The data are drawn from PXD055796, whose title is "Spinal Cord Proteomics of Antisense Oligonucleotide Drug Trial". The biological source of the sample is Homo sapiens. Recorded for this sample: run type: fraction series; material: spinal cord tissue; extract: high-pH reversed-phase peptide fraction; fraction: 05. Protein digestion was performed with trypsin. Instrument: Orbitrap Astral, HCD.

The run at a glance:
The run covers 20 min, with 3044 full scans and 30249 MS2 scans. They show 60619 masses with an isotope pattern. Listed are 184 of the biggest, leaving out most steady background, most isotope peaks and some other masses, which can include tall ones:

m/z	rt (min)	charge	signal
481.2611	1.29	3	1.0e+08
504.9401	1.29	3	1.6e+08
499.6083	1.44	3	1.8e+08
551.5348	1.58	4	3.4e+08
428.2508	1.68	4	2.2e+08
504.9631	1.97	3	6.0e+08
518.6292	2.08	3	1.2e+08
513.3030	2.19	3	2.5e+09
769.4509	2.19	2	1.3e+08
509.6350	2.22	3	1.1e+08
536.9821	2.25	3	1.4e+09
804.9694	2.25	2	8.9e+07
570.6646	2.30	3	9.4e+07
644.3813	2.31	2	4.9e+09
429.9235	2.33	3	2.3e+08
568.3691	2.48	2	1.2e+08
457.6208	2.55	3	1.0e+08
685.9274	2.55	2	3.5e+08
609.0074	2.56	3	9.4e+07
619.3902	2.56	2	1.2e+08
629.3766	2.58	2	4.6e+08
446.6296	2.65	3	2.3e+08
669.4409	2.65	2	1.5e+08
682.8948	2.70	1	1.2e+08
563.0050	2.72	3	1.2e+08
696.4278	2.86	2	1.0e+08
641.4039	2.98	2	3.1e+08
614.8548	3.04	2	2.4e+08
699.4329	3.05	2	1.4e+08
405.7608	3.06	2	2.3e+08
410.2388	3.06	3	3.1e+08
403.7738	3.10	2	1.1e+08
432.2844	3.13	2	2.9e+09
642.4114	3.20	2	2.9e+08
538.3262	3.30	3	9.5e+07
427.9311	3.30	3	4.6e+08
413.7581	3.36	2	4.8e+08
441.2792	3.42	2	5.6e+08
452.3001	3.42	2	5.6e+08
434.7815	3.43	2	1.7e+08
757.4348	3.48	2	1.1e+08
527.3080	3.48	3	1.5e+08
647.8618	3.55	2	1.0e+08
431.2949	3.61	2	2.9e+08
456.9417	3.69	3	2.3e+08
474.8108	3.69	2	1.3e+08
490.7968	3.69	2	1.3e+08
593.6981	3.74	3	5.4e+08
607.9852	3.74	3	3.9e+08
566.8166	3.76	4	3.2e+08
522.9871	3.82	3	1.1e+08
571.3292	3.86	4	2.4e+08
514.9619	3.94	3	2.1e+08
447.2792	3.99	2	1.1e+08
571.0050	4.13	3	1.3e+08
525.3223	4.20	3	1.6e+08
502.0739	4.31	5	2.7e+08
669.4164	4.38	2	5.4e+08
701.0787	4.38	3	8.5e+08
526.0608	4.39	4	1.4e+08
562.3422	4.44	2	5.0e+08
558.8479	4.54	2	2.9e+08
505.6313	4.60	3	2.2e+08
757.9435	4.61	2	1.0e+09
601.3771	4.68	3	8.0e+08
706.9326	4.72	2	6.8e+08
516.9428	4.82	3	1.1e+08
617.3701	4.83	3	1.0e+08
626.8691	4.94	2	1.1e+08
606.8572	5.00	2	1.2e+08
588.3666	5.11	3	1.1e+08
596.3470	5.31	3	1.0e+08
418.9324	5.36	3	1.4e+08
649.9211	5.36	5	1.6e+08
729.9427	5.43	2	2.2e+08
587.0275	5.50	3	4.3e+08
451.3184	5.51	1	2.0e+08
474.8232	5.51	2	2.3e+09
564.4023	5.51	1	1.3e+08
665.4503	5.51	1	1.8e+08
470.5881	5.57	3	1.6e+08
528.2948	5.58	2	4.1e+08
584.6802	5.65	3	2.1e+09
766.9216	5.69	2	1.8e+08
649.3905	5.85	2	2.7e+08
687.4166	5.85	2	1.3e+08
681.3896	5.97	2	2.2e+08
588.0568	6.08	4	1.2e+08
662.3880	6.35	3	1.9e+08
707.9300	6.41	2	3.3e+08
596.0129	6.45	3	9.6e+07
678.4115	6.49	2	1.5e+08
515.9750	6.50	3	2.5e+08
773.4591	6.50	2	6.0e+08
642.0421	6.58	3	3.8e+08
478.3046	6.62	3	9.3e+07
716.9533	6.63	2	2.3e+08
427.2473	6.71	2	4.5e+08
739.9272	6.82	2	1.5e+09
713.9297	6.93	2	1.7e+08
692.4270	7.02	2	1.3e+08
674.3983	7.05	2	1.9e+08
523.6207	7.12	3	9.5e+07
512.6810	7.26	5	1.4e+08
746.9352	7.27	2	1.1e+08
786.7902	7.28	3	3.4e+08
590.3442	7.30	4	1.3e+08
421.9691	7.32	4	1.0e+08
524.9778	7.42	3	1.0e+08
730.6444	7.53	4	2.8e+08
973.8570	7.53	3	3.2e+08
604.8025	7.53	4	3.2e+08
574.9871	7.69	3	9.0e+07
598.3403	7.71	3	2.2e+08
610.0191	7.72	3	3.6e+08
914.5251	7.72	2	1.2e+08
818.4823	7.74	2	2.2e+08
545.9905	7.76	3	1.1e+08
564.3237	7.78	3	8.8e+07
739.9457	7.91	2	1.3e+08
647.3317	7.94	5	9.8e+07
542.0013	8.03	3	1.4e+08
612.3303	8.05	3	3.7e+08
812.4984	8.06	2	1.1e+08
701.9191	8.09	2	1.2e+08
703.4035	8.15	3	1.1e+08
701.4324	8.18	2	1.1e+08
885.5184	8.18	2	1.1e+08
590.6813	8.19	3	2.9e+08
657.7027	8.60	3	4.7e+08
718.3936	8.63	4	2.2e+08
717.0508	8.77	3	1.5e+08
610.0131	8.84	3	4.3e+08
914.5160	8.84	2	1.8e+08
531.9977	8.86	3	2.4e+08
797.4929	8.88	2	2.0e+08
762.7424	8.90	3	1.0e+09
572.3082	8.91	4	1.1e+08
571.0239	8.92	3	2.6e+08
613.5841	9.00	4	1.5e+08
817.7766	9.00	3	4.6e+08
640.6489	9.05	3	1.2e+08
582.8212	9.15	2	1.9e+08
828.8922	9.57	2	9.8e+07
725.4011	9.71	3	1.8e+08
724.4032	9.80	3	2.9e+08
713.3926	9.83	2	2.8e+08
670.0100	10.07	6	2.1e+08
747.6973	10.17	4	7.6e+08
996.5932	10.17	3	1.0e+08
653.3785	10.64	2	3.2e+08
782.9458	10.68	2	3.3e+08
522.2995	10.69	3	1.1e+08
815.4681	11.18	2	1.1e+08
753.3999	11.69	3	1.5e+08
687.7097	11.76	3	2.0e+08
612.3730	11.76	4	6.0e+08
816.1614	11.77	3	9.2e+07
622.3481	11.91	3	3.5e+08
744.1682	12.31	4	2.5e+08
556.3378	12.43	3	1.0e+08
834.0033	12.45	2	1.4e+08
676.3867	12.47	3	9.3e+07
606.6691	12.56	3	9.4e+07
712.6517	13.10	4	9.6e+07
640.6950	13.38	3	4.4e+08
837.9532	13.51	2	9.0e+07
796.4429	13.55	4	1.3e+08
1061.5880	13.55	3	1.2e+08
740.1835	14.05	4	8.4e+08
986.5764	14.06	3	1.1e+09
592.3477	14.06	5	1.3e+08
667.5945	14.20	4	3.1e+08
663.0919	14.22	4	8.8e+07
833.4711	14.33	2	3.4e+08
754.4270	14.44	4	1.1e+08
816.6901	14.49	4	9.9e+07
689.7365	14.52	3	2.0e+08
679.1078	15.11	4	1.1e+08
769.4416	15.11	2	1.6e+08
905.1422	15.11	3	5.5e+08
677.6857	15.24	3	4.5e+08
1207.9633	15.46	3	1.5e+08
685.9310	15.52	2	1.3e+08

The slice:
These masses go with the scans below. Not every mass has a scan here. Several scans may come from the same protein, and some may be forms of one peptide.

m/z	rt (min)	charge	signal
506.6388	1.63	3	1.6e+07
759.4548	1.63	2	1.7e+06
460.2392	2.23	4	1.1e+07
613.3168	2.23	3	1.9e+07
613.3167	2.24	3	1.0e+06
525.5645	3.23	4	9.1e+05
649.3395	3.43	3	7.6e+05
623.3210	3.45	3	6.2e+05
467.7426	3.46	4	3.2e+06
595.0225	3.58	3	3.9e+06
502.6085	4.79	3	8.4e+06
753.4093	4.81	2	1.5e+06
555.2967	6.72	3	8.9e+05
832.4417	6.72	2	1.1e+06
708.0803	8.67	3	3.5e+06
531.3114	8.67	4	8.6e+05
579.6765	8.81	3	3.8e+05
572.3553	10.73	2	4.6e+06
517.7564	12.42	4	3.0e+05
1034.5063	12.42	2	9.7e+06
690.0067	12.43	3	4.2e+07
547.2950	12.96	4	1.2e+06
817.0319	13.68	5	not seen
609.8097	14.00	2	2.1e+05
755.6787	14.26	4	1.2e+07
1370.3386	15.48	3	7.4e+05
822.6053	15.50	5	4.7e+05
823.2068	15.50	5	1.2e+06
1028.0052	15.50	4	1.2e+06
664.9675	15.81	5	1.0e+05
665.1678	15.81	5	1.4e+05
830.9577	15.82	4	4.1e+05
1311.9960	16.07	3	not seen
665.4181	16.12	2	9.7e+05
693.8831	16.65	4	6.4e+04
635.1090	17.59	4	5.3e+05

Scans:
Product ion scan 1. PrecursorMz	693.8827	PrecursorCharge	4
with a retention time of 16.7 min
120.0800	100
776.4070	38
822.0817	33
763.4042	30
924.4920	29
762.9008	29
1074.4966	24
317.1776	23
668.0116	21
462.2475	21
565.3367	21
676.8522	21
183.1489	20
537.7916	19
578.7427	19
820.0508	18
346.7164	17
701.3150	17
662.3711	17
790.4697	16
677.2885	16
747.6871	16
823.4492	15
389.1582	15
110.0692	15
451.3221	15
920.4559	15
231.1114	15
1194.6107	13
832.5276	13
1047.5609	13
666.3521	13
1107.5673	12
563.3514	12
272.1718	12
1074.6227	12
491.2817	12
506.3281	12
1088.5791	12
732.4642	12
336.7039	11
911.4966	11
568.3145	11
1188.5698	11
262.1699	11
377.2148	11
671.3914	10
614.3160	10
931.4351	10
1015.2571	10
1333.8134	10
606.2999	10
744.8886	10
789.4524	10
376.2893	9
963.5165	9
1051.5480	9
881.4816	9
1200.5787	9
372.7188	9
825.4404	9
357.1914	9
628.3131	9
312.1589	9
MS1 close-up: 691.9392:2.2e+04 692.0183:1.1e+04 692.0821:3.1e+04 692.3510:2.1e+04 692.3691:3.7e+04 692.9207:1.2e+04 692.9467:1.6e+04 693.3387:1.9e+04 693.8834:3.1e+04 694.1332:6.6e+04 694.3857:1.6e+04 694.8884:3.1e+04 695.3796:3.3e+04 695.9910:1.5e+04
Fragment assignments:
110.07 → immonium H
120.08 → immonium F
376.29 → a1
451.32 → y1
662.37 → b3
762.90 → y10 2+
763.40 → y10 2+ iso1
776.41 → b4
1047.56 → y15-NH3 2+
Plausible peptides: {"[TMTpro]-VEENFVILFSDLTMHELK[TMTpro]": "60%", "something else": "40%"}
Source protein: Transcription elongation factor SPT5 (SUPT5H, O00267), if the peptide is right

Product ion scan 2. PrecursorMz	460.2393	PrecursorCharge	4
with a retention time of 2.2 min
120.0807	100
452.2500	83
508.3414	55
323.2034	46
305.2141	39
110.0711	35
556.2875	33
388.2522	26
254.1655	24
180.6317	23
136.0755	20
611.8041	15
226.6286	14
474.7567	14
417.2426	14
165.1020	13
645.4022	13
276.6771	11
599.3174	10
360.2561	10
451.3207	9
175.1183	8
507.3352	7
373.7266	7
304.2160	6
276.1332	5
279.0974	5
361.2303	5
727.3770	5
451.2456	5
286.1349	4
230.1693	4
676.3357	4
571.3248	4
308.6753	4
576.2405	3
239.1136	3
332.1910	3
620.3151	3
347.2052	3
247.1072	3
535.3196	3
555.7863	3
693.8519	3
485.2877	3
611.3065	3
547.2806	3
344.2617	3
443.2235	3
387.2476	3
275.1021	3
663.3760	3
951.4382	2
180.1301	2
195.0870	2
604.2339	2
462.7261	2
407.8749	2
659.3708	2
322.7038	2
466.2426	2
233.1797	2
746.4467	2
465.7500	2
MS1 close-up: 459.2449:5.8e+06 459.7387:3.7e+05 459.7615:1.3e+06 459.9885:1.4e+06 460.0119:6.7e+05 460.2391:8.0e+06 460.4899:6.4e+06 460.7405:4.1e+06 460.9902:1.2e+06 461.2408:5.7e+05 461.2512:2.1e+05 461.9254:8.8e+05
Fragment assignments:
110.07 → immonium H
120.08 → immonium F
136.08 → immonium Y
195.09 → int. HG
239.11 → int. TH
276.13 → int. FQ
279.10 → int. YD
305.21 → whole tag
323.20 → y3 2+
373.73 → y4 2+
417.24 → y5 2+
451.32 → y1
452.25 → b1
465.75 → y6-H2O 2+
466.24 → y6-NH3 2+
474.76 → y6 2+
508.34 → y2
535.32 → b2-CH4SO
547.28 → y7-H2O 2+
556.29 → y7 2+
571.32 → a2
599.32 → b2
611.31 → y8-H2O 2+
611.80 → y8-NH3 2+
620.32 → y8 2+
645.40 → y3
663.38 → b3-CH4SO
693.85 → y9 2+
727.38 → b3
746.45 → y4
Plausible peptides: {"[TMTpro]-M[Oxidation]FQYDSTHGK[TMTpro]": "99%"}
Source protein: Glyceraldehyde-3-phosphate dehydrogenase (GAPDH, P04406)

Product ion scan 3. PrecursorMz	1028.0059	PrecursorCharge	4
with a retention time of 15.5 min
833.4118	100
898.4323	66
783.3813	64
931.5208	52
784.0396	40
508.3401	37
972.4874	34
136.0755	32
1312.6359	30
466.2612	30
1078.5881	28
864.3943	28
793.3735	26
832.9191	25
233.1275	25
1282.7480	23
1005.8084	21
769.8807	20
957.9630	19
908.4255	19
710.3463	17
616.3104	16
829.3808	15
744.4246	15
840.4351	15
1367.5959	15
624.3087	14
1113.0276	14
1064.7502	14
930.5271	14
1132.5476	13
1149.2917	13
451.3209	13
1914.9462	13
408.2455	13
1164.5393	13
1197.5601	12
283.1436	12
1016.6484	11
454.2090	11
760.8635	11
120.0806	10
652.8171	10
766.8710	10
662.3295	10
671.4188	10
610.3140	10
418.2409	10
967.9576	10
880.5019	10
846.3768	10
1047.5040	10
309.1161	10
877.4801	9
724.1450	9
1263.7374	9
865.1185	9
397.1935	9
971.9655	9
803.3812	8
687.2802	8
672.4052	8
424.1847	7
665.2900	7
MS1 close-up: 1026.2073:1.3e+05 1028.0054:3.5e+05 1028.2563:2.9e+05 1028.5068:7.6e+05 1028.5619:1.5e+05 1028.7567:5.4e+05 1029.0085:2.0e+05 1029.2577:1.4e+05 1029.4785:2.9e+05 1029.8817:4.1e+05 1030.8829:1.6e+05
Fragment assignments:
120.08 → immonium F
136.08 → immonium Y
424.18 → int. PYY
451.32 → y1
466.26 → y5 2+
508.34 → y2
624.31 → b8 2+
652.82 → b9 2+
783.38 → b11 2+
803.38 → b4-NH3
832.92 → b12 2+
898.43 → b13 2+
931.52 → y5
971.97 → b14 2+
1047.50 → b16-NH3 2+
1078.59 → y6
1113.03 → b17 2+
1132.55 → b18-H2O 2+
1312.64 → b21 2+
Plausible peptides: {"[TMTpro]-RDEDAENLGNFVMFPANGNIDLMYFPYYGK[TMTpro]": "90%"}
Source protein: Sodium/potassium-transporting ATPase subunit beta-2 (ATP1B2, P14415)

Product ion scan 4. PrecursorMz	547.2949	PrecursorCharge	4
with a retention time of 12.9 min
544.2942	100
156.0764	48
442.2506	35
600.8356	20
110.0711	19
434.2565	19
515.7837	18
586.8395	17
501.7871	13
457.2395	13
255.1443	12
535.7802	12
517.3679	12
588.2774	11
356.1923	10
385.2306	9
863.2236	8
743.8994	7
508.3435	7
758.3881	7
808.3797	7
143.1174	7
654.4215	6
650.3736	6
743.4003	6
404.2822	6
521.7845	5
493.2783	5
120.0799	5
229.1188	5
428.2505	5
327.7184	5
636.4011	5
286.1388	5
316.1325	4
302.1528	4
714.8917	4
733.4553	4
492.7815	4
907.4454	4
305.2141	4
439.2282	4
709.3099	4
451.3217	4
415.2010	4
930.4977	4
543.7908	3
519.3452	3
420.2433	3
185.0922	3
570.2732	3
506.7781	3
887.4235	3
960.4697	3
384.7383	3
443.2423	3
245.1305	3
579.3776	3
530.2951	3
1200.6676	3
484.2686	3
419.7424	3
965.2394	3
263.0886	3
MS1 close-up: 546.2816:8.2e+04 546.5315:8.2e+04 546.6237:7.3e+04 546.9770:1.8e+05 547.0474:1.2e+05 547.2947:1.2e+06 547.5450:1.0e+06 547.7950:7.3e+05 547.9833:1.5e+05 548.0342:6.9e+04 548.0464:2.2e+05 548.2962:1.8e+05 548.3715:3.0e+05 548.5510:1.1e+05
Fragment assignments:
110.07 → immonium H
120.08 → immonium F
156.08 → y1
229.12 → int. VE
245.13 → int. LM
255.14 → y2
286.14 → int. VEG
302.15 → int. GLM
305.21 → whole tag
327.72 → b3 2+
356.19 → y3
385.23 → b4 2+
404.28 → b1
439.23 → y4-H2O
442.25 → b5 2+
457.24 → y4
506.78 → b6-H2O 2+
515.78 → b6 2+
517.37 → b2
535.78 → b7-NH3 2+
544.29 → b7 2+
570.27 → y5-H2O
588.28 → y5
600.84 → b8 2+
650.37 → b9 2+
654.42 → b3
714.89 → b10 2+
743.40 → b11 2+
743.90 → b11 2+ iso1
758.39 → y7
887.42 → y8
1200.67 → b8
Plausible peptides: {"[TMTpro]-VIHDNFGIVEGLMTTVH": "99%"}
Source protein: Glyceraldehyde-3-phosphate dehydrogenase (GAPDH, P04406)

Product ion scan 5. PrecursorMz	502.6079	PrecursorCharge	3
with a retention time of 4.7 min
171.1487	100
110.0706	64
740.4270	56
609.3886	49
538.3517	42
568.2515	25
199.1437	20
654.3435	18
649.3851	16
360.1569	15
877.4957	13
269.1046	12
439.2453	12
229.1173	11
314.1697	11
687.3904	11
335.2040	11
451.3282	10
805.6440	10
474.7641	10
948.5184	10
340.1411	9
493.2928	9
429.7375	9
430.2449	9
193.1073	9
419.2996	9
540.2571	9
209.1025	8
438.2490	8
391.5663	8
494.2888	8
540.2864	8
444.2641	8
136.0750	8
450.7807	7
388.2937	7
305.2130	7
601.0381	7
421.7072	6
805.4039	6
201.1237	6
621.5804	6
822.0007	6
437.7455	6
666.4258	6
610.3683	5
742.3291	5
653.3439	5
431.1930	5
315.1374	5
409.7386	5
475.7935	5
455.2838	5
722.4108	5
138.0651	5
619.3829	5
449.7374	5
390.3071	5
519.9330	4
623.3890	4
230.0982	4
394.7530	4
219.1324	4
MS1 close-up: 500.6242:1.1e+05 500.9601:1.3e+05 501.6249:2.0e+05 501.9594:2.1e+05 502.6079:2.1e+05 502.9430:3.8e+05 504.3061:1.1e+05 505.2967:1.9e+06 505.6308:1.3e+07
Fragment assignments:
110.07 → immonium H
171.15 → a2
199.14 → b2
201.12 → int. DL-CO
209.10 → int. AH
229.12 → int. DL
269.10 → int. HM
305.21 → whole tag
314.17 → b3
340.14 → int. MAH
360.16 → int. DLM
430.24 → y5-H2O 2+
431.19 → int. DLMA
439.25 → y5 2+
451.33 → y1
474.76 → y6 2+
538.35 → y2
540.29 → y7 2+
609.39 → y3
654.34 → y9 2+
722.41 → y4-H2O
740.43 → y4
877.50 → y5
948.52 → y6
Plausible peptides: {"VVDLMAHMASK[TMTpro]": "99%"}
Source protein: Glyceraldehyde-3-phosphate dehydrogenase (GAPDH, P04406)

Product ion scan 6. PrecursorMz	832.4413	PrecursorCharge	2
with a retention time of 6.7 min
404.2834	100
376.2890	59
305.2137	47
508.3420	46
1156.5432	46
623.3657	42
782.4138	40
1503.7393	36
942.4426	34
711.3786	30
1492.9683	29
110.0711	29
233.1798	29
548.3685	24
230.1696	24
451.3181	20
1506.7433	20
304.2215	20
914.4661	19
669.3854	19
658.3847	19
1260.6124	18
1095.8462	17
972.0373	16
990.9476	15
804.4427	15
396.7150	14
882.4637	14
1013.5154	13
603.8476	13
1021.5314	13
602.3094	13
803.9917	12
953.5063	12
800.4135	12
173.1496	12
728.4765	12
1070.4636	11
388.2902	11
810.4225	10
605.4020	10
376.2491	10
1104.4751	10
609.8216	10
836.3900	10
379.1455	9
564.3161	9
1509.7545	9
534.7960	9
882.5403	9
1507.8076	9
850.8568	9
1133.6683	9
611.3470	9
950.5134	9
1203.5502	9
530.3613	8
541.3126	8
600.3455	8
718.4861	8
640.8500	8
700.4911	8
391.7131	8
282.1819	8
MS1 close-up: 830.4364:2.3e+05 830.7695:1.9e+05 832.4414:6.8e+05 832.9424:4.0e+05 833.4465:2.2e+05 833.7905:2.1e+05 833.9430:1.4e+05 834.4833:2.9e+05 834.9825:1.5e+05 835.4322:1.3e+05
Fragment assignments:
305.21 → whole tag
376.29 → a1
379.15 → int. C[Carbamidomethyl]FA
404.28 → b1
451.32 → y1
508.34 → y2
564.32 → b2
623.37 → y3
711.38 → b3
782.41 → b4
882.46 → y5
942.44 → b5
953.51 → y6
1156.54 → b7
1260.61 → y8
Plausible peptides: {"[TMTpro]-VC[Carbamidomethyl]FAC[Carbamidomethyl]VDGK[TMTpro]": "99%"}
Source protein: Clathrin heavy chain 1 (CLTC, Q00610)

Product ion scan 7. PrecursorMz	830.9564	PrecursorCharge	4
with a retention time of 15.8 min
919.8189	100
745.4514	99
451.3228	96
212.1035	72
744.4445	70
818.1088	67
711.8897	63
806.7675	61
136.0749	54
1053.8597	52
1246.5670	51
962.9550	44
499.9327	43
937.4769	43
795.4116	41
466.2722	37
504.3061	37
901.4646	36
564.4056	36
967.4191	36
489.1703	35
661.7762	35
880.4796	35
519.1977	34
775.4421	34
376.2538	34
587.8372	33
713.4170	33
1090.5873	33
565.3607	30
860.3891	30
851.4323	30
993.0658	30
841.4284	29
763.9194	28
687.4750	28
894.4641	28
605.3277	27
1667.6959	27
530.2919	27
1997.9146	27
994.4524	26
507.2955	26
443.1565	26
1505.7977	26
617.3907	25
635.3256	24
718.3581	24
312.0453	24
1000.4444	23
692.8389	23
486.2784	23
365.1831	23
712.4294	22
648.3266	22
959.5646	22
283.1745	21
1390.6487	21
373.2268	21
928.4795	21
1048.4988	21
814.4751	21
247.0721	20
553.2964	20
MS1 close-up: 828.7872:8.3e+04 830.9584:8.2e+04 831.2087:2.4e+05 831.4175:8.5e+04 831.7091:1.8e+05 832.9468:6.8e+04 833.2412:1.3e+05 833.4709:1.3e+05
Fragment assignments:
136.07 → immonium Y
376.25 → b1
451.32 → y1
504.31 → b2
565.36 → y3
617.39 → b3
745.45 → b4
894.46 → y14 2+
Plausible peptides: {"[TMTpro]-AQLQPNPPAQLANYEFDVLISAAGGK[TMTpro]": "90%"}
Source protein: [F-actin]-monooxygenase MICAL1 (MICAL1, Q8TDZ2)

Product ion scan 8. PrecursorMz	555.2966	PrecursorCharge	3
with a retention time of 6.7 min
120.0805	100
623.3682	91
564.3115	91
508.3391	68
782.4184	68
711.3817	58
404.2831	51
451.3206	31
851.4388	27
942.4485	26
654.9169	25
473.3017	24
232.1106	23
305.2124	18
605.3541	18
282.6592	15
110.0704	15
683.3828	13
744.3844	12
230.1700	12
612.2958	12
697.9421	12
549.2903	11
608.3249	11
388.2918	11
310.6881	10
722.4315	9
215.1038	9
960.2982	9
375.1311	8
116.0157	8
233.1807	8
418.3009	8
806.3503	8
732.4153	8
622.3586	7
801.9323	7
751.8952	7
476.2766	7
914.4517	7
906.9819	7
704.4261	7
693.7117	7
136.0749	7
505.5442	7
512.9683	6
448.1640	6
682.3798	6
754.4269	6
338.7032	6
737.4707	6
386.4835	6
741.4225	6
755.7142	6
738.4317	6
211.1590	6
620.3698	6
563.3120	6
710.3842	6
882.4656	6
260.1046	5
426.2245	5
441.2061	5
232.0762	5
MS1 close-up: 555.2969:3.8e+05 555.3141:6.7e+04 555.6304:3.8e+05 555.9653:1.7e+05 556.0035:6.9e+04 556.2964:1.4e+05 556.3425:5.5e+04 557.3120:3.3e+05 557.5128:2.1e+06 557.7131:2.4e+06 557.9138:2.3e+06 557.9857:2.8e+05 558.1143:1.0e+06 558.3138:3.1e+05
Same neutral mass as scan 6, at another charge and at about the same time. The peaks in common include scan 6's b2, b3, b4, b5, y1, y2, y3 and y5.
Fragment assignments:
120.08 → immonium F
215.10 → int. VD
232.08 → int. AC[Carbamidomethyl]
232.11 → int. C[Carbamidomethyl]V-CO
260.10 → int. C[Carbamidomethyl]V
305.21 → whole tag
375.13 → int. C[Carbamidomethyl]VD
404.28 → b1
451.32 → y1
508.34 → y2
549.29 → prec-H2O 3+
564.31 → b2
605.35 → y3-H2O
623.37 → y3
683.38 → a3
704.43 → y4-H2O
711.38 → b3
722.43 → y4
754.43 → a4
782.42 → b4
882.47 → y5
914.45 → a5
942.45 → b5
Plausible peptides: {"[TMTpro]-VC[Carbamidomethyl]FAC[Carbamidomethyl]VDGK[TMTpro]": "99%"}
Source protein: Clathrin heavy chain 1 (CLTC, Q00610)

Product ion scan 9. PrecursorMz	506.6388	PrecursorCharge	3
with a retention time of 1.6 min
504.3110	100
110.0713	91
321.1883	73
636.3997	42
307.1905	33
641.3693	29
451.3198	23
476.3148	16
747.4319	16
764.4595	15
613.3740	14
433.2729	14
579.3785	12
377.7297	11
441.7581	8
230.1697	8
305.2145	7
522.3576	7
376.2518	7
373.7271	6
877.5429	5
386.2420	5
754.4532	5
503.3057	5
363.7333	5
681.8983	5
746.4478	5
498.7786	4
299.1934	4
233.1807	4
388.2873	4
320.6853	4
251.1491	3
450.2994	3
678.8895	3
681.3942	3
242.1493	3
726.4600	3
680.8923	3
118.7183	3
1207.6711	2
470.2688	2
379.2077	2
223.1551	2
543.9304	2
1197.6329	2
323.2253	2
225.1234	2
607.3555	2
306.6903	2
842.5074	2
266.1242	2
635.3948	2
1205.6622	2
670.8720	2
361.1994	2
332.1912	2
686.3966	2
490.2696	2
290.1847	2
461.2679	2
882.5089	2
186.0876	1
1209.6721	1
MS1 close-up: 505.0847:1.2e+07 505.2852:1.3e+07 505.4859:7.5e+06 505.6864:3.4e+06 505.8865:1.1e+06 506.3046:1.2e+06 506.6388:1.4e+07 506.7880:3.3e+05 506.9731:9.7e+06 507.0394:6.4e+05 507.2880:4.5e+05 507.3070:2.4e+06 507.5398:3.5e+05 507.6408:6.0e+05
Fragment assignments:
110.07 → immonium H
186.09 → int. QG
223.16 → int. HL-CO
242.15 → int. LQ
251.15 → int. HL
266.12 → int. GAH
305.21 → whole tag
321.19 → b4 2+
376.25 → b1
377.73 → b5 2+
379.21 → int. HLQ
433.27 → b2
441.76 → b6 2+
451.32 → y1
461.27 → b7-H2O 2+
470.27 → b7 2+
476.31 → a3
490.27 → b8-NH3 2+
498.78 → b8 2+
504.31 → b3
522.36 → y2
579.38 → y3
613.37 → a4
636.40 → y4
641.37 → b4
726.46 → a5
747.43 → y5-NH3
754.45 → b5
764.46 → y5
877.54 → y6
882.51 → b6
Plausible peptides: {"[TMTpro]-AGAHLQGGAK[TMTpro]": "99%"}
Source protein: Glyceraldehyde-3-phosphate dehydrogenase (GAPDH, P04406)

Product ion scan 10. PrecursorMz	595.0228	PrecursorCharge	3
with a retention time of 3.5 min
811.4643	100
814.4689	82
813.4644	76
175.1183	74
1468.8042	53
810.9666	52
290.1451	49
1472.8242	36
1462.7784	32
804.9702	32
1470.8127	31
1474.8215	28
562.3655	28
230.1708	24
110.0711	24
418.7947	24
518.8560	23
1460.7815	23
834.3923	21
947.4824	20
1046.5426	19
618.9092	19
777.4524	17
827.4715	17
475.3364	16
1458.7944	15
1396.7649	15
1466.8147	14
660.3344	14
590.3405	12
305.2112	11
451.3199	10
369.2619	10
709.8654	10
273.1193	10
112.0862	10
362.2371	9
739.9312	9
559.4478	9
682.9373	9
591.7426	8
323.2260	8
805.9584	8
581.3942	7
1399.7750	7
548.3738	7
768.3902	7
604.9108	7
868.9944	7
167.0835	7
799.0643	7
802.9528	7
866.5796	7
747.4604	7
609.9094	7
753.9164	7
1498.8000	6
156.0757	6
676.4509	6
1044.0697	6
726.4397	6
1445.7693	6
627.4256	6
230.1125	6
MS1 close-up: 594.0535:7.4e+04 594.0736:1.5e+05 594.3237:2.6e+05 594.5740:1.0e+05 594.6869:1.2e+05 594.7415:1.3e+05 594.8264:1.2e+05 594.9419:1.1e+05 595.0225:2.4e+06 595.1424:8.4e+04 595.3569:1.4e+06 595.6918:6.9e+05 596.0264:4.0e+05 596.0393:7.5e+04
Fragment assignments:
112.09 → immonium R-NH3
175.12 → y1
273.12 → y2-NH3
290.15 → y2
305.21 → whole tag
369.26 → b1 2+
418.79 → b2 2+
475.34 → b3 2+
518.86 → b4 2+
562.37 → b5 2+
609.91 → b6-H2O 2+
618.91 → b6 2+
660.33 → y5
682.94 → b7 2+
747.46 → b8 2+
804.97 → b9 2+
834.39 → y7
947.48 → y8
1046.54 → y9
Plausible peptides: {"[TMTpro]-K[TMTpro]VISSLQEDR": "99%"}
Source protein: High affinity immunoglobulin gamma Fc receptor I (FCGR1A, P12314) (or a close relative)

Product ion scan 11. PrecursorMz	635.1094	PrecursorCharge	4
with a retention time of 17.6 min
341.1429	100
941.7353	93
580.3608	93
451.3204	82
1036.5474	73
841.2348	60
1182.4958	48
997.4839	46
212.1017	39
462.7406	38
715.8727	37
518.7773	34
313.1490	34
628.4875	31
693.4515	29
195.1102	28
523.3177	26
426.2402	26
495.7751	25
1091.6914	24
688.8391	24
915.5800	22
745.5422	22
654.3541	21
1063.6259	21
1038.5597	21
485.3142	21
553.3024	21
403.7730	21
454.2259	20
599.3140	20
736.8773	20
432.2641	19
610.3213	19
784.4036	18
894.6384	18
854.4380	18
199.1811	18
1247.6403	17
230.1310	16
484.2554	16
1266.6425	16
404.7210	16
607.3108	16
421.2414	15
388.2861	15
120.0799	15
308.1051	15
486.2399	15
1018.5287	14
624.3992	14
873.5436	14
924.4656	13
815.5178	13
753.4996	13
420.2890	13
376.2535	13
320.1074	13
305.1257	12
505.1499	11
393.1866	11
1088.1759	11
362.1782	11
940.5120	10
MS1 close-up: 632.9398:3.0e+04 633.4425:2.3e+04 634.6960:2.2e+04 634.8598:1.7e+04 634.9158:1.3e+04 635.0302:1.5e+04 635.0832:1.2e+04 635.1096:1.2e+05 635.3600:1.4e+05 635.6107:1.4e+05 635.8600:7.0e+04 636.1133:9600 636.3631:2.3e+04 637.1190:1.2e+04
Fragment assignments:
120.08 → immonium F
341.14 → int. PNE
376.25 → b1
403.77 → y4 2+
451.32 → y1
523.32 → b2
580.36 → y2
654.35 → b3
693.45 → y3
1018.53 → b7-H2O
1036.55 → b7
1247.64 → b9
Plausible peptides: {"[TMTpro]-AFMT[Dehydrated]ADLPNELIELLEK[TMTpro]": "75%", "[TMTpro]-AFMTAD[Dehydrated]LPNELIELLEK[TMTpro]": "10%", "something else": "15%"}
Source protein: Clathrin heavy chain 1 (CLTC, Q00610) (or a close relative)

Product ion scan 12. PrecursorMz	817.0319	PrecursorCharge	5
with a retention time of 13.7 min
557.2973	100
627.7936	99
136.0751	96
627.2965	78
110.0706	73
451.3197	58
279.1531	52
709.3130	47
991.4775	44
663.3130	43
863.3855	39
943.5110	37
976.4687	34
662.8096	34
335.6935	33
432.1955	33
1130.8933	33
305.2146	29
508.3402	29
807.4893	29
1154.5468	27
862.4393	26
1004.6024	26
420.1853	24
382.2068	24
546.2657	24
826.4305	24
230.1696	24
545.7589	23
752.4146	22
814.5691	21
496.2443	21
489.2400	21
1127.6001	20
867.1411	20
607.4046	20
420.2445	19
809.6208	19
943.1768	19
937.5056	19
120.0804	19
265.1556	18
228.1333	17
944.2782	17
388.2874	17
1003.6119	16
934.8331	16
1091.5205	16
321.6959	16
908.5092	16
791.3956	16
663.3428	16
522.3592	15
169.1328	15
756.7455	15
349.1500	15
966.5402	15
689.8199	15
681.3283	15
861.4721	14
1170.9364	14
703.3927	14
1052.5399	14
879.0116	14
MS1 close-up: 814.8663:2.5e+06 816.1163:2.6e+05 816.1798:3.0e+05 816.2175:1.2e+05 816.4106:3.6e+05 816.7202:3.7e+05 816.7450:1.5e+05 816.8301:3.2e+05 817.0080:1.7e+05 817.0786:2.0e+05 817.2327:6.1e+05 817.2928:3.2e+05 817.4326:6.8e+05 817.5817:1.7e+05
Fragment assignments:
110.07 → immonium H
120.08 → immonium F
136.08 → immonium Y
305.21 → whole tag
451.32 → y1
522.36 → y2
663.34 → b3
703.39 → y15 3+
752.41 → y16 3+
791.40 → b5
862.44 → b6
867.14 → y20 3+
879.01 → y12-H2O 2+
943.18 → y22 3+
943.51 → y22 3+ iso1
991.48 → b7
1154.55 → b8
Plausible peptides: {"[TMTpro]-WGDAGAEYVVESTGVFTTMEK[TMTpro]AGAHLQGGAK[TMTpro] as its M+1 isotope": "90%"}
Source protein: Glyceraldehyde-3-phosphate dehydrogenase (GAPDH, P04406)

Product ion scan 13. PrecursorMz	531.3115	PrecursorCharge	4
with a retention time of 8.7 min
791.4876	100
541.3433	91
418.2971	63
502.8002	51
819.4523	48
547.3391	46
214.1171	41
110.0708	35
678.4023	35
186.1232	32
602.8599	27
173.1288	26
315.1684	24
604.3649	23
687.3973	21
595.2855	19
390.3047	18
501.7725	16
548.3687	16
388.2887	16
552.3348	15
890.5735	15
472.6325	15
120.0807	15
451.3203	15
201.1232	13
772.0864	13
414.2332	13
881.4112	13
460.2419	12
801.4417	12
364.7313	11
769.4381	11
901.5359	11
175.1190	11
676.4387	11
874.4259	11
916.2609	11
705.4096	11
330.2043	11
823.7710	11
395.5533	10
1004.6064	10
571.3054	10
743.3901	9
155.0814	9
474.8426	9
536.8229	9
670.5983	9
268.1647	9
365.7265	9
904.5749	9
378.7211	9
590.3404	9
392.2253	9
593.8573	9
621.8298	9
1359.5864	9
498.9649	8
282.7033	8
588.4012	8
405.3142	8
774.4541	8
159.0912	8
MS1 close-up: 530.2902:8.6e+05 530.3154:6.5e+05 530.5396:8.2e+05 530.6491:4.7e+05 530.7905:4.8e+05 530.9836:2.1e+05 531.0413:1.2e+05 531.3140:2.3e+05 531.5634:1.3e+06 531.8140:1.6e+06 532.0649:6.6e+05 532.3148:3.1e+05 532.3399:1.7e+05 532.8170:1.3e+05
Fragment assignments:
110.07 → immonium H
155.08 → int. PG
173.13 → int. VT-CO
175.12 → y1
186.12 → int. NV-CO
201.12 → int. VT
214.12 → int. NV
268.16 → int. PGI
315.17 → int. TNV
390.30 → a1
414.23 → int. NVTV
418.30 → b1
502.80 → y9 2+
541.34 → y5
547.34 → b2
552.33 → y10 2+
593.86 → y11-H2O 2+
602.86 → y11 2+
604.36 → b3
678.40 → y6
687.40 → b4-H2O
705.41 → b4
774.45 → y7-NH3
791.49 → y7
801.44 → b5-H2O
819.45 → b5
1004.61 → y9
Plausible peptides: {"[TMTpro]-LEGTNVTVNVLHPGIVR": "99%"}
Source protein: Retinol dehydrogenase 14 (RDH14, Q9HBH5)

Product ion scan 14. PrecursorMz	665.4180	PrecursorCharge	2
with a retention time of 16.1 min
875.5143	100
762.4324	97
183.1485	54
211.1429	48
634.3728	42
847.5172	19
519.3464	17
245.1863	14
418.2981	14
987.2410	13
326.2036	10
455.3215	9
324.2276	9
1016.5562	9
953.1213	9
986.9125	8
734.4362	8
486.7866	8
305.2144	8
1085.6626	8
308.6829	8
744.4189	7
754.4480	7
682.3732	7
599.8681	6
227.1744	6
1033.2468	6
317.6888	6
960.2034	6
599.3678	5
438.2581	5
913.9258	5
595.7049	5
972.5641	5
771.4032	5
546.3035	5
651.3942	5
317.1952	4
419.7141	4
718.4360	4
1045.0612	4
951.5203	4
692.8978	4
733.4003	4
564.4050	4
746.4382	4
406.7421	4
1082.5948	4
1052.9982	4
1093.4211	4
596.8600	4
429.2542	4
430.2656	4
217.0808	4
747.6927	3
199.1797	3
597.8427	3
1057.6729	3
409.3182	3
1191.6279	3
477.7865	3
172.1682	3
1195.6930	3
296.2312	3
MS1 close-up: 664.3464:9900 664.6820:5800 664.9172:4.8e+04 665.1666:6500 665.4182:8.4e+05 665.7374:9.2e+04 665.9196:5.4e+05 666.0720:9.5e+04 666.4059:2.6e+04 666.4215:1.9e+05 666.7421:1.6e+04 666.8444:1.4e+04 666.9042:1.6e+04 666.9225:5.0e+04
Fragment assignments:
183.15 → int. LP-CO
211.14 → int. LP
217.08 → int. TD
227.17 → y2-H2O
245.19 → y2
305.21 → whole tag
324.23 → int. LPL
418.30 → b1
455.32 → y4
519.35 → b2
634.37 → b3
734.44 → a4
744.42 → b4-H2O
762.43 → b4
847.52 → a5
875.51 → b5
972.56 → b6
1085.66 → b7
Plausible peptides: {"[TMTpro]-LTDQLPLII": "99%"}
Source protein: Clathrin heavy chain 1 (CLTC, Q00610) (or a close relative)

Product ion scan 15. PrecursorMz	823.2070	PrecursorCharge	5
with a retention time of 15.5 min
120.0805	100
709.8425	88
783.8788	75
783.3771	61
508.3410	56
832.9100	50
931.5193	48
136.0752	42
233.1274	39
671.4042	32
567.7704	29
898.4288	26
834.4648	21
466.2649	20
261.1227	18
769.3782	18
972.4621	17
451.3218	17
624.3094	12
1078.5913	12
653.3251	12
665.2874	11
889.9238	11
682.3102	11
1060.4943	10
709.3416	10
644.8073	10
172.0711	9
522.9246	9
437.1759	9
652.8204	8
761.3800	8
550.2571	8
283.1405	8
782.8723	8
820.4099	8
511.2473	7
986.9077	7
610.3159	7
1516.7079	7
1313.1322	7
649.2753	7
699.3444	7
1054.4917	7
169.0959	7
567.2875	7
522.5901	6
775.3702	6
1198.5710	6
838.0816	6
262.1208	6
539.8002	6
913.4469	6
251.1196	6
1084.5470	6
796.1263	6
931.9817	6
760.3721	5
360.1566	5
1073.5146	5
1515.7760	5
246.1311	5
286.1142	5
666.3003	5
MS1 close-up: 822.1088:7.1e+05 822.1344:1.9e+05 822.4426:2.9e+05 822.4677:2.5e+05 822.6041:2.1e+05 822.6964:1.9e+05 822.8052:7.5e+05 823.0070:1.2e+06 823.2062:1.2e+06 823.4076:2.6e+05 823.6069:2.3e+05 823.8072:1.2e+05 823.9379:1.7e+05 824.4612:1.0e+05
Fragment assignments:
120.08 → immonium F
136.08 → immonium Y
169.10 → int. PA
172.07 → int. GN
233.13 → int. PY-CO
261.12 → int. PY
262.12 → int. NF
283.14 → int. PAN
286.11 → int. NGN
360.16 → int. DLM
451.32 → y1
466.26 → y5 2+
508.34 → y2
539.80 → y6 2+
567.29 → int. PANGNI
567.77 → b7 2+
624.31 → b8 2+
652.82 → b9 2+
653.33 → b9 2+ iso1
671.40 → y3
709.84 → b10 2+
783.38 → b11 2+
783.88 → b11 2+ iso1
820.41 → b4
832.91 → b12 2+
834.46 → y4
889.92 → b13-NH3 2+
898.43 → b13 2+
931.52 → y5
1078.59 → y6
1198.57 → b19 2+
Plausible peptides: {"[TMTpro]-RDEDAENLGNFVMFPANGNIDLMYFPYYGK[TMTpro] as its M+3 isotope": "80%", "[TMTpro]-RDEDAENLGNFVMFPAN[Deamidated]GNIDLMYFPYYGK[TMTpro] as its M+2 isotope": "15%"}
Source protein: Sodium/potassium-transporting ATPase subunit beta-2 (ATP1B2, P14415)

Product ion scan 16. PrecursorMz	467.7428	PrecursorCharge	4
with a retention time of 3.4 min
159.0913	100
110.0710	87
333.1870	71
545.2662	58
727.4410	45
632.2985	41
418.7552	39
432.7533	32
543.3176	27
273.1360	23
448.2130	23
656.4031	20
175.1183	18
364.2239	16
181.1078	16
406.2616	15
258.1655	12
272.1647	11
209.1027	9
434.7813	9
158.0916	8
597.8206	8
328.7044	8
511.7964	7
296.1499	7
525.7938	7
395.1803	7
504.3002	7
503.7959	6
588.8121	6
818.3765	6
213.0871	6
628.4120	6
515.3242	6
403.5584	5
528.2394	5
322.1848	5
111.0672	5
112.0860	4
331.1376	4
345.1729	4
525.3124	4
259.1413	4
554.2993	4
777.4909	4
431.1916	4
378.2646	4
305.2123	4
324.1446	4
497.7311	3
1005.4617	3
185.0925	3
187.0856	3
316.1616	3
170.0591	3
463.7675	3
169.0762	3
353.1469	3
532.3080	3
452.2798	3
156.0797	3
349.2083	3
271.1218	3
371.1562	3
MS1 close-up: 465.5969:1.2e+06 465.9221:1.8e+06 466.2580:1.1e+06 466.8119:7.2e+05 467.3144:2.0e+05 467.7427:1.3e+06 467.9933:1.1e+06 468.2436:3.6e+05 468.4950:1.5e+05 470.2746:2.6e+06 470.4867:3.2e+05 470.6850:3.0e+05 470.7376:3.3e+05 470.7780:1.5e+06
Fragment assignments:
110.07 → immonium H
112.09 → immonium R-NH3
158.09 → y1-NH3
159.09 → immonium W
175.12 → y1
181.11 → int. AH-CO
185.09 → int. SP
209.10 → int. AH
213.09 → int. PD
259.14 → y2-NH3
272.16 → b2 2+
273.14 → y5 2+
296.15 → int. HW-CO
305.21 → whole tag
316.16 → y3-NH3
322.18 → int. HIA
324.14 → int. HW
328.70 → b3 2+
333.19 → y3
364.22 → b4 2+
371.16 → int. PDGT
378.26 → a1
395.18 → int. AHW
406.26 → b1
431.19 → y4-NH3
432.75 → b5 2+
448.21 → y4
515.32 → a2
525.31 → b2-H2O
525.79 → b6 2+
528.24 → y5-NH3
543.32 → b2
545.27 → y5
628.41 → a3
632.30 → y6
656.40 → b3
727.44 → b4
818.38 → y7
Plausible peptides: {"[TMTpro]-THIAHWWSPDGTR": "99%"}
Source protein: A-type potassium channel modulatory protein DPP6 (DPP6, P42658)

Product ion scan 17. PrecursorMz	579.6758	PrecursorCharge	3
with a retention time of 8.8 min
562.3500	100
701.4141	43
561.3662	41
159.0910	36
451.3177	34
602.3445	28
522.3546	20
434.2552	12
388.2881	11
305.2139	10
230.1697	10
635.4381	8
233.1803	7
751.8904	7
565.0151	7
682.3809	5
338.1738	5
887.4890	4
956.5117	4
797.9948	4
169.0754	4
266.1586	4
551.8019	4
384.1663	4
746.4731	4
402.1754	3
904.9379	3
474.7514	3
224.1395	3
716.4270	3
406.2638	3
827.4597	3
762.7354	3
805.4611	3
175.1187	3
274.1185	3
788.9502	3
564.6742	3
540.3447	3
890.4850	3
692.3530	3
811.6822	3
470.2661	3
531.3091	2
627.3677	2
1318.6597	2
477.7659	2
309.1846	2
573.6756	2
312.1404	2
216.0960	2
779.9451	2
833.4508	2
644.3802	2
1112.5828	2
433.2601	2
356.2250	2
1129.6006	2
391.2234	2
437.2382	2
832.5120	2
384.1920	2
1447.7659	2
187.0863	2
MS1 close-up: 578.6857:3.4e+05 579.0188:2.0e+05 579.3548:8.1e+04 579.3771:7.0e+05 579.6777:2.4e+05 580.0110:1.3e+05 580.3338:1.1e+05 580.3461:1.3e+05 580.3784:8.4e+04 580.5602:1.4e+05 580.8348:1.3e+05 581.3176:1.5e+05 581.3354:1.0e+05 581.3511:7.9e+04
Fragment assignments:
159.09 → immonium W
305.21 → whole tag
384.17 → int. WSQ-H2O
402.18 → int. WSQ
406.26 → a1
434.26 → b1
451.32 → y1
522.35 → y2
531.31 → b2
573.68 → prec-H2O 3+
602.34 → b3
635.44 → y3
701.41 → b4
746.47 → y4-NH3
832.51 → y5-H2O
887.49 → b5
956.51 → b6-H2O
Plausible peptides: {"[TMTpro]-EPAVWSQLAK[TMTpro]": "99%"}
Source protein: Clathrin heavy chain 1 (CLTC, Q00610)

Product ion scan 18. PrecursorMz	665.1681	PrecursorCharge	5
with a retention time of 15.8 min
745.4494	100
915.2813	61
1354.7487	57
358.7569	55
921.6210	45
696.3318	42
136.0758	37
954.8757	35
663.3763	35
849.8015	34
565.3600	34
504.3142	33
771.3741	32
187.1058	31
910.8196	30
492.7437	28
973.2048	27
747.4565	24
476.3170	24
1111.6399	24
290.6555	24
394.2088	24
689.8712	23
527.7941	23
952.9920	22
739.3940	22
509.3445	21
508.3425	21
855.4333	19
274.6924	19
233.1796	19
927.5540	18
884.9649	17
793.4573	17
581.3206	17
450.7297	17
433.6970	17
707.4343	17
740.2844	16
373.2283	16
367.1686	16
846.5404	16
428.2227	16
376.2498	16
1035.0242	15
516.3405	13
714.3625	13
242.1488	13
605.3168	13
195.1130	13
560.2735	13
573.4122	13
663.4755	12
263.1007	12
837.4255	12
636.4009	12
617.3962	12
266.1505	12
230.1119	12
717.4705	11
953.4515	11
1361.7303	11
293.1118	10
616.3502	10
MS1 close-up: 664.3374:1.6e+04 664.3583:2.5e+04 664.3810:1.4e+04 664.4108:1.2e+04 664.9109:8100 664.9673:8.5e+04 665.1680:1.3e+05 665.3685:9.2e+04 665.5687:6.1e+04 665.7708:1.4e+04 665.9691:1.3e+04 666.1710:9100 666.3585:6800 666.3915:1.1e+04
Fragment assignments:
136.08 → immonium Y
230.11 → int. SAA
266.15 → int. PPA
376.25 → b1
394.21 → int. PPAQ
476.32 → a2
504.31 → b2
508.34 → y2
509.34 → y2 iso1
565.36 → y3
617.40 → b3
636.40 → y4
707.43 → y5
745.45 → b4
Plausible peptides: {"[TMTpro]-AQLQPNPPAQLANYEFDVLISAAGGK[TMTpro] as its M+1 isotope": "90%"}
Source protein: [F-actin]-monooxygenase MICAL1 (MICAL1, Q8TDZ2)

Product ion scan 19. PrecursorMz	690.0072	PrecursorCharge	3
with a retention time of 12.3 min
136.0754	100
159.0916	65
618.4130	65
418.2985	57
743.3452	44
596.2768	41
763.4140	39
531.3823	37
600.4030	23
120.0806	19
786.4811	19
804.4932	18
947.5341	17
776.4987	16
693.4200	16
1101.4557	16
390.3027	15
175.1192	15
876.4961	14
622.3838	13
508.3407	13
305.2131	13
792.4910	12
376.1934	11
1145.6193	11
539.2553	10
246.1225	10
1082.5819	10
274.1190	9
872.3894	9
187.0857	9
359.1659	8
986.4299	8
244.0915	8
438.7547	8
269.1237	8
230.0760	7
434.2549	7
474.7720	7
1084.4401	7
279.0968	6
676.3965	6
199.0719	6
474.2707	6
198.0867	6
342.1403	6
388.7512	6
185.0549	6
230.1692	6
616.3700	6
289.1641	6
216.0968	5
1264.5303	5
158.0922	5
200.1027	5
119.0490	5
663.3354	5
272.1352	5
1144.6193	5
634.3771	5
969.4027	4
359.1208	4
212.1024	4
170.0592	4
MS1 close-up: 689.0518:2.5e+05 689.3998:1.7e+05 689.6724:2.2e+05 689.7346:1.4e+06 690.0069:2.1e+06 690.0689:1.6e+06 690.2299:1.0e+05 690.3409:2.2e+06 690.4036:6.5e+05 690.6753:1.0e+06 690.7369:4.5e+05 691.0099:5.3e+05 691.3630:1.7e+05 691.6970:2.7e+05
Fragment assignments:
120.08 → immonium F
136.08 → immonium Y
158.09 → y1-NH3
159.09 → immonium W
175.12 → y1
216.10 → int. NE-CO
230.08 → int. DN
244.09 → int. NE
246.12 → int. SW-CO
272.14 → y2-NH3
274.12 → int. SW
279.10 → int. YD
289.16 → y2
305.21 → whole tag
359.12 → int. DNE
359.17 → y3-NH3
376.19 → y3
390.30 → a1
418.30 → b1
531.38 → b2
539.26 → y4
596.28 → y5
600.40 → b3-H2O
618.41 → b3
743.35 → y6
776.50 → a4
786.48 → b4-H2O
804.49 → b4
872.39 → y7
969.40 → y8-NH3
986.43 → y8
1082.58 → b6
1084.44 → y9-NH3
1101.46 → y9
1264.53 → y10
Plausible peptides: {"[TMTpro]-LISWYDNEFGYSNR": "99%"}
Source protein: Glyceraldehyde-3-phosphate dehydrogenase (GAPDH, P04406)
Probably mixed in: [TMTpro]-ELSEIAQSIVANGK[TMTpro] (3+), giving y2 508.34, y3 622.38, b3 634.38, y4 693.42, b4 763.41, y5 792.49, b5 876.50, b6 947.53

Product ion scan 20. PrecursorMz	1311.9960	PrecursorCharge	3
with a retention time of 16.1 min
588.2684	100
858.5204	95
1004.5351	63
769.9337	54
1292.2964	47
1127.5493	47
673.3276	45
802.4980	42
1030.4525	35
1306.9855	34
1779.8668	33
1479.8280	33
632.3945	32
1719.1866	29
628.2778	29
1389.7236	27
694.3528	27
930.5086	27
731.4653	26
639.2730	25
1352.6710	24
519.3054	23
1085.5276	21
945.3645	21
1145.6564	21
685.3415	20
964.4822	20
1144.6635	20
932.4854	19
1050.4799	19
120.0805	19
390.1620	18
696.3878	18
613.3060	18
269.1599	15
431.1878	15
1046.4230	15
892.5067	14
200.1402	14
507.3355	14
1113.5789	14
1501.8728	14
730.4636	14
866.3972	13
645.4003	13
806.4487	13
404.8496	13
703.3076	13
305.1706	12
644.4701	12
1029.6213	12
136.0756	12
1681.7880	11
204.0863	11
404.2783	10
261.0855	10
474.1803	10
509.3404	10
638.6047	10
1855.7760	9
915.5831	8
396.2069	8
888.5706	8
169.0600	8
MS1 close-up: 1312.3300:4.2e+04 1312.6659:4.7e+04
Fragment assignments:
120.08 → immonium F
136.08 → immonium Y
404.28 → b1
519.31 → b2
632.39 → b3
645.40 → y3
685.34 → y9-NH3 2+
731.47 → b4
802.50 → b5
915.58 → b6
930.51 → y6-H2O
1029.62 → b7
1144.66 → b8
1501.87 → b11
1779.87 → y12
Plausible peptides: {"[TMTpro]-VDIVAINDPFIDLNYM[Oxidation]VYMFQYDSTHGK[TMTpro] as its M+1 isotope": "55%", "[TMTpro]-VDIVAINDP[Oxidation]FIDLNYMVYMFQYDSTHGK[TMTpro] as its M+1 isotope": "20%", "[TMTpro]-VDIVAINDPFIDLNYMVYM[Oxidation]FQYDSTHGK[TMTpro] as its M+1 isotope": "15%"}
Source protein: Glyceraldehyde-3-phosphate dehydrogenase (GAPDH, P04406)

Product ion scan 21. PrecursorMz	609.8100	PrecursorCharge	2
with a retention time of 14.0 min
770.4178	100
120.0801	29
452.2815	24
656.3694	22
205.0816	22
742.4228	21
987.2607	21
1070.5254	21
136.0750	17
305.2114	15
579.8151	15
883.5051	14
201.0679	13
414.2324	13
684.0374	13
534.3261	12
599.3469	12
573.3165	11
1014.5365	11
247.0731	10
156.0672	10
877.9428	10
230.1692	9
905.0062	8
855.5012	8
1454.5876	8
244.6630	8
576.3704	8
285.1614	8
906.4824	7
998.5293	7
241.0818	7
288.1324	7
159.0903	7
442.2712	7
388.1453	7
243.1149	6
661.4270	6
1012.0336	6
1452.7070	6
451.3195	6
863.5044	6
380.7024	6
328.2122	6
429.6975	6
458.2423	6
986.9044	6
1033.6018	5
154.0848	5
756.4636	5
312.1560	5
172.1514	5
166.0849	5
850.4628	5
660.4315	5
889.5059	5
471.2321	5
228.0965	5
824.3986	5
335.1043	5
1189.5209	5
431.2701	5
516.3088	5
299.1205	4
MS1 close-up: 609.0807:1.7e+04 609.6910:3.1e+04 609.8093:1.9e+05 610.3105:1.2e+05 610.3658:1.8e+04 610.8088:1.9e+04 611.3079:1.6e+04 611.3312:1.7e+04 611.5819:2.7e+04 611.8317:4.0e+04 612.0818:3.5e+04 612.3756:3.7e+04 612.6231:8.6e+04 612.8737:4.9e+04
Fragment assignments:
120.08 → immonium F
205.08 → y2
305.21 → whole tag
452.28 → b1
599.35 → b2
656.37 → b3
742.42 → a4
770.42 → b4
855.50 → a5
883.51 → b5
1014.54 → b6
Plausible peptides: {"[TMTpro]-FFGNLMDA": "98%"}
Source protein: Phosphoglucomutase-1 (PGM1, P36871)

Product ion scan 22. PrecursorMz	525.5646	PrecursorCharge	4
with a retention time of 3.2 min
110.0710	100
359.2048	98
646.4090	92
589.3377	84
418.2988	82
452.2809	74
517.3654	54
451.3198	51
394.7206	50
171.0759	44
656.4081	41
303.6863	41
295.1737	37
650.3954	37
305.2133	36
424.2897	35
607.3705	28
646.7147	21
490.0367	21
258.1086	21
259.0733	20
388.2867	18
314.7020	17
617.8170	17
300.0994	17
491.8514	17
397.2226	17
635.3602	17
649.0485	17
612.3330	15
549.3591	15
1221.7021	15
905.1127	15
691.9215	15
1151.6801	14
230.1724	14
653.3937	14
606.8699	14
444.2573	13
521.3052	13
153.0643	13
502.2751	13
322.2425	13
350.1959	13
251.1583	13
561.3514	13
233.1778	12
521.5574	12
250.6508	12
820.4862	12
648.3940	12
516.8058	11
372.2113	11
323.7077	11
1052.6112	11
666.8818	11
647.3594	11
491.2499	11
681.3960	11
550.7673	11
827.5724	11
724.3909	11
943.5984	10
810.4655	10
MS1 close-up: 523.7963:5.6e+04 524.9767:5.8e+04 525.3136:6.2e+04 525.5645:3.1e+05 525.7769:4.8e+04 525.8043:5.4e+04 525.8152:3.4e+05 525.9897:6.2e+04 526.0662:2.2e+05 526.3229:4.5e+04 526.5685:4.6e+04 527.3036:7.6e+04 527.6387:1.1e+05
Fragment assignments:
110.07 → immonium H
295.17 → b2 2+
305.21 → whole tag
350.20 → b3-H2O 2+
359.20 → b3 2+
394.72 → b4 2+
424.29 → a1
444.26 → b5 2+
451.32 → y1
452.28 → b1
491.85 → y3 2+
521.31 → prec-NH3 4+
521.56 → prec-NH3 4+ iso1
549.36 → y4 2+
550.77 → b7-NH3 2+
561.35 → a2
589.34 → b2
606.87 → y5 2+
656.41 → y6 2+
691.92 → y7 2+
Plausible peptides: {"[TMTpro]-FHQAVDDVK[TMTpro]K[TMTpro]": "99%"}
Source protein: Sorting nexin-27 (SNX27, Q96L92)

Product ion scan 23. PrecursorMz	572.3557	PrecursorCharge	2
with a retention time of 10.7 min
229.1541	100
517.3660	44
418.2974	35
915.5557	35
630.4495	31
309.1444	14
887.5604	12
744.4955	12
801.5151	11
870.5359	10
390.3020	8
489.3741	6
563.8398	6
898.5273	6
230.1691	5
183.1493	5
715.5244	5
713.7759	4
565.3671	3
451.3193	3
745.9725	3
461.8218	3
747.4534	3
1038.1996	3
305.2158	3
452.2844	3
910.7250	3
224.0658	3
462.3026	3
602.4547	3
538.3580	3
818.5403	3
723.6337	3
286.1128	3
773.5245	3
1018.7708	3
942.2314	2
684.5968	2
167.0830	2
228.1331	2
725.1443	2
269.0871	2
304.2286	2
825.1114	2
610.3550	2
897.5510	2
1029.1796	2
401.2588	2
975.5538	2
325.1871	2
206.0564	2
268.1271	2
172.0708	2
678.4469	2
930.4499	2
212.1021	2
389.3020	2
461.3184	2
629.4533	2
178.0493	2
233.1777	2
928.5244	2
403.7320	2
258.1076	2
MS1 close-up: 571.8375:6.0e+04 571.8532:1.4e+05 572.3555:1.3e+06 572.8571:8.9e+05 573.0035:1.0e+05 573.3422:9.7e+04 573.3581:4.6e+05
Fragment assignments:
172.07 → int. NG
212.10 → int. NP
228.13 → int. IN
229.15 → y2
286.11 → int. NGN
305.22 → whole tag
325.19 → y3-H2O
390.30 → a1
418.30 → b1
489.37 → a2
517.37 → b2
563.84 → prec-NH3 2+
602.45 → a3
630.45 → b3
744.50 → b4
801.52 → b5
887.56 → a6
897.55 → b6-H2O
898.53 → b6-NH3
915.56 → b6
Plausible peptides: {"[TMTpro]-LVINGNPI": "80%", "[TMTpro]-LVLNGNPL": "20%"}
Source protein: Glyceraldehyde-3-phosphate dehydrogenase (GAPDH, P04406) (or a close relative)

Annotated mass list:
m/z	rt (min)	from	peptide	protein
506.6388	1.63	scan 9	[TMTpro]-AGAHLQGGAK[TMTpro]	GAPDH
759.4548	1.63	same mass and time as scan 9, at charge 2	[TMTpro]-AGAHLQGGAK[TMTpro]	GAPDH
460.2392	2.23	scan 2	[TMTpro]-M[Oxidation]FQYDSTHGK[TMTpro]	GAPDH
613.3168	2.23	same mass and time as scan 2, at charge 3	[TMTpro]-M[Oxidation]FQYDSTHGK[TMTpro]	GAPDH
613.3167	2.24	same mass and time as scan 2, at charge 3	[TMTpro]-M[Oxidation]FQYDSTHGK[TMTpro]	GAPDH
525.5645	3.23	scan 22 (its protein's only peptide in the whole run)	[TMTpro]-FHQAVDDVK[TMTpro]K[TMTpro]	SNX27 (rests on one peptide)
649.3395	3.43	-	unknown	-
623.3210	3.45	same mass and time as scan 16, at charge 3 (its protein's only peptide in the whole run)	[TMTpro]-THIAHWWSPDGTR	DPP6 (rests on one peptide)
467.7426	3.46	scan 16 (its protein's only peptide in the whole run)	[TMTpro]-THIAHWWSPDGTR	DPP6 (rests on one peptide)
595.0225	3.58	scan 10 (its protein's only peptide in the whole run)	[TMTpro]-K[TMTpro]VISSLQEDR	FCGR1A (or a close relative) (rests on one peptide)
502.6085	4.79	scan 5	VVDLMAHMASK[TMTpro]	GAPDH
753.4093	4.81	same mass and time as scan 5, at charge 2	VVDLMAHMASK[TMTpro]	GAPDH
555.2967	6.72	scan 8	[TMTpro]-VC[Carbamidomethyl]FAC[Carbamidomethyl]VDGK[TMTpro]	CLTC
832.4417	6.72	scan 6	[TMTpro]-VC[Carbamidomethyl]FAC[Carbamidomethyl]VDGK[TMTpro]	CLTC
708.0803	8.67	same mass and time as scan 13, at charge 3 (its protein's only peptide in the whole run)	[TMTpro]-LEGTNVTVNVLHPGIVR	RDH14 (rests on one peptide)
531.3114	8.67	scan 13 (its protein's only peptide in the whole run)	[TMTpro]-LEGTNVTVNVLHPGIVR	RDH14 (rests on one peptide)
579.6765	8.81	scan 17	[TMTpro]-EPAVWSQLAK[TMTpro]	CLTC
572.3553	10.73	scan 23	[TMTpro]-LVINGNPI (I or L uncertain)	GAPDH (or a close relative)
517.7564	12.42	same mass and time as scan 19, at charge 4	[TMTpro]-LISWYDNEFGYSNR	GAPDH
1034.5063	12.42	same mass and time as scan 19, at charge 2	[TMTpro]-LISWYDNEFGYSNR	GAPDH
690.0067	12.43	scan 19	[TMTpro]-LISWYDNEFGYSNR	GAPDH
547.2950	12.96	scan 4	[TMTpro]-VIHDNFGIVEGLMTTVH	GAPDH
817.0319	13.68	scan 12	[TMTpro]-WGDAGAEYVVESTGVFTTMEK[TMTpro]AGAHLQGGAK[TMTpro] as its M+1 isotope	GAPDH
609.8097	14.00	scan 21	[TMTpro]-FFGNLMDA	PGM1
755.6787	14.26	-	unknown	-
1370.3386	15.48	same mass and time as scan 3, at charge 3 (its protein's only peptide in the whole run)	[TMTpro]-RDEDAENLGNFVMFPANGNIDLMYFPYYGK[TMTpro]	ATP1B2 (rests on one peptide)
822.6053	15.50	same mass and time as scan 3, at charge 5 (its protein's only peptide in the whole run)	[TMTpro]-RDEDAENLGNFVMFPANGNIDLMYFPYYGK[TMTpro]	ATP1B2 (rests on one peptide)
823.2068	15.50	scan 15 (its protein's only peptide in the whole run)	[TMTpro]-RDEDAENLGNFVMFPANGNIDLMYFPYYGK[TMTpro] as its M+3 isotope (uncertain)	ATP1B2 (rests on one peptide)
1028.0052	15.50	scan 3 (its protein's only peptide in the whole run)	[TMTpro]-RDEDAENLGNFVMFPANGNIDLMYFPYYGK[TMTpro]	ATP1B2 (rests on one peptide)
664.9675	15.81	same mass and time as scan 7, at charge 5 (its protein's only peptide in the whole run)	[TMTpro]-AQLQPNPPAQLANYEFDVLISAAGGK[TMTpro]	MICAL1 (rests on one peptide)
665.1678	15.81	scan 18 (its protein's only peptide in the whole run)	[TMTpro]-AQLQPNPPAQLANYEFDVLISAAGGK[TMTpro] as its M+1 isotope	MICAL1 (rests on one peptide)
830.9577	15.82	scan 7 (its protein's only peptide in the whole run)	[TMTpro]-AQLQPNPPAQLANYEFDVLISAAGGK[TMTpro]	MICAL1 (rests on one peptide)
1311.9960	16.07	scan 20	[TMTpro]-VDIVAINDPFIDLNYM[Oxidation]VYMFQYDSTHGK[TMTpro] as its M+1 isotope (site uncertain)	GAPDH
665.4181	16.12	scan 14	[TMTpro]-LTDQLPLII	CLTC (or a close relative)
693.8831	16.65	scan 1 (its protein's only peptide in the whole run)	[TMTpro]-VEENFVILFSDLTMHELK[TMTpro] (uncertain)	SUPT5H, if the peptide is right (rests on one peptide)
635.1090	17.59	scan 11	[TMTpro]-AFMT[Dehydrated]ADLPNELIELLEK[TMTpro] (site uncertain)	CLTC (or a close relative)

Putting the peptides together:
- Scans 2, 4, 5, 9, 12, 19, 20 and 23: 8 peptides of Glyceraldehyde-3-phosphate dehydrogenase (GAPDH, P04406). These scans cover residues 28-55, 67-74, 87-117, 163-179 and 310-334 of its 335 residues. 1 of the peptides could also come from a close relative.
- Scans 6, 8, 11, 14 and 17: 4 peptides of Clathrin heavy chain 1 (CLTC, Q00610). These scans cover residues 768-776, 994-1010, 1104-1113 and 1256-1264 of its 1675 residues. 2 of the peptides could also come from a close relative.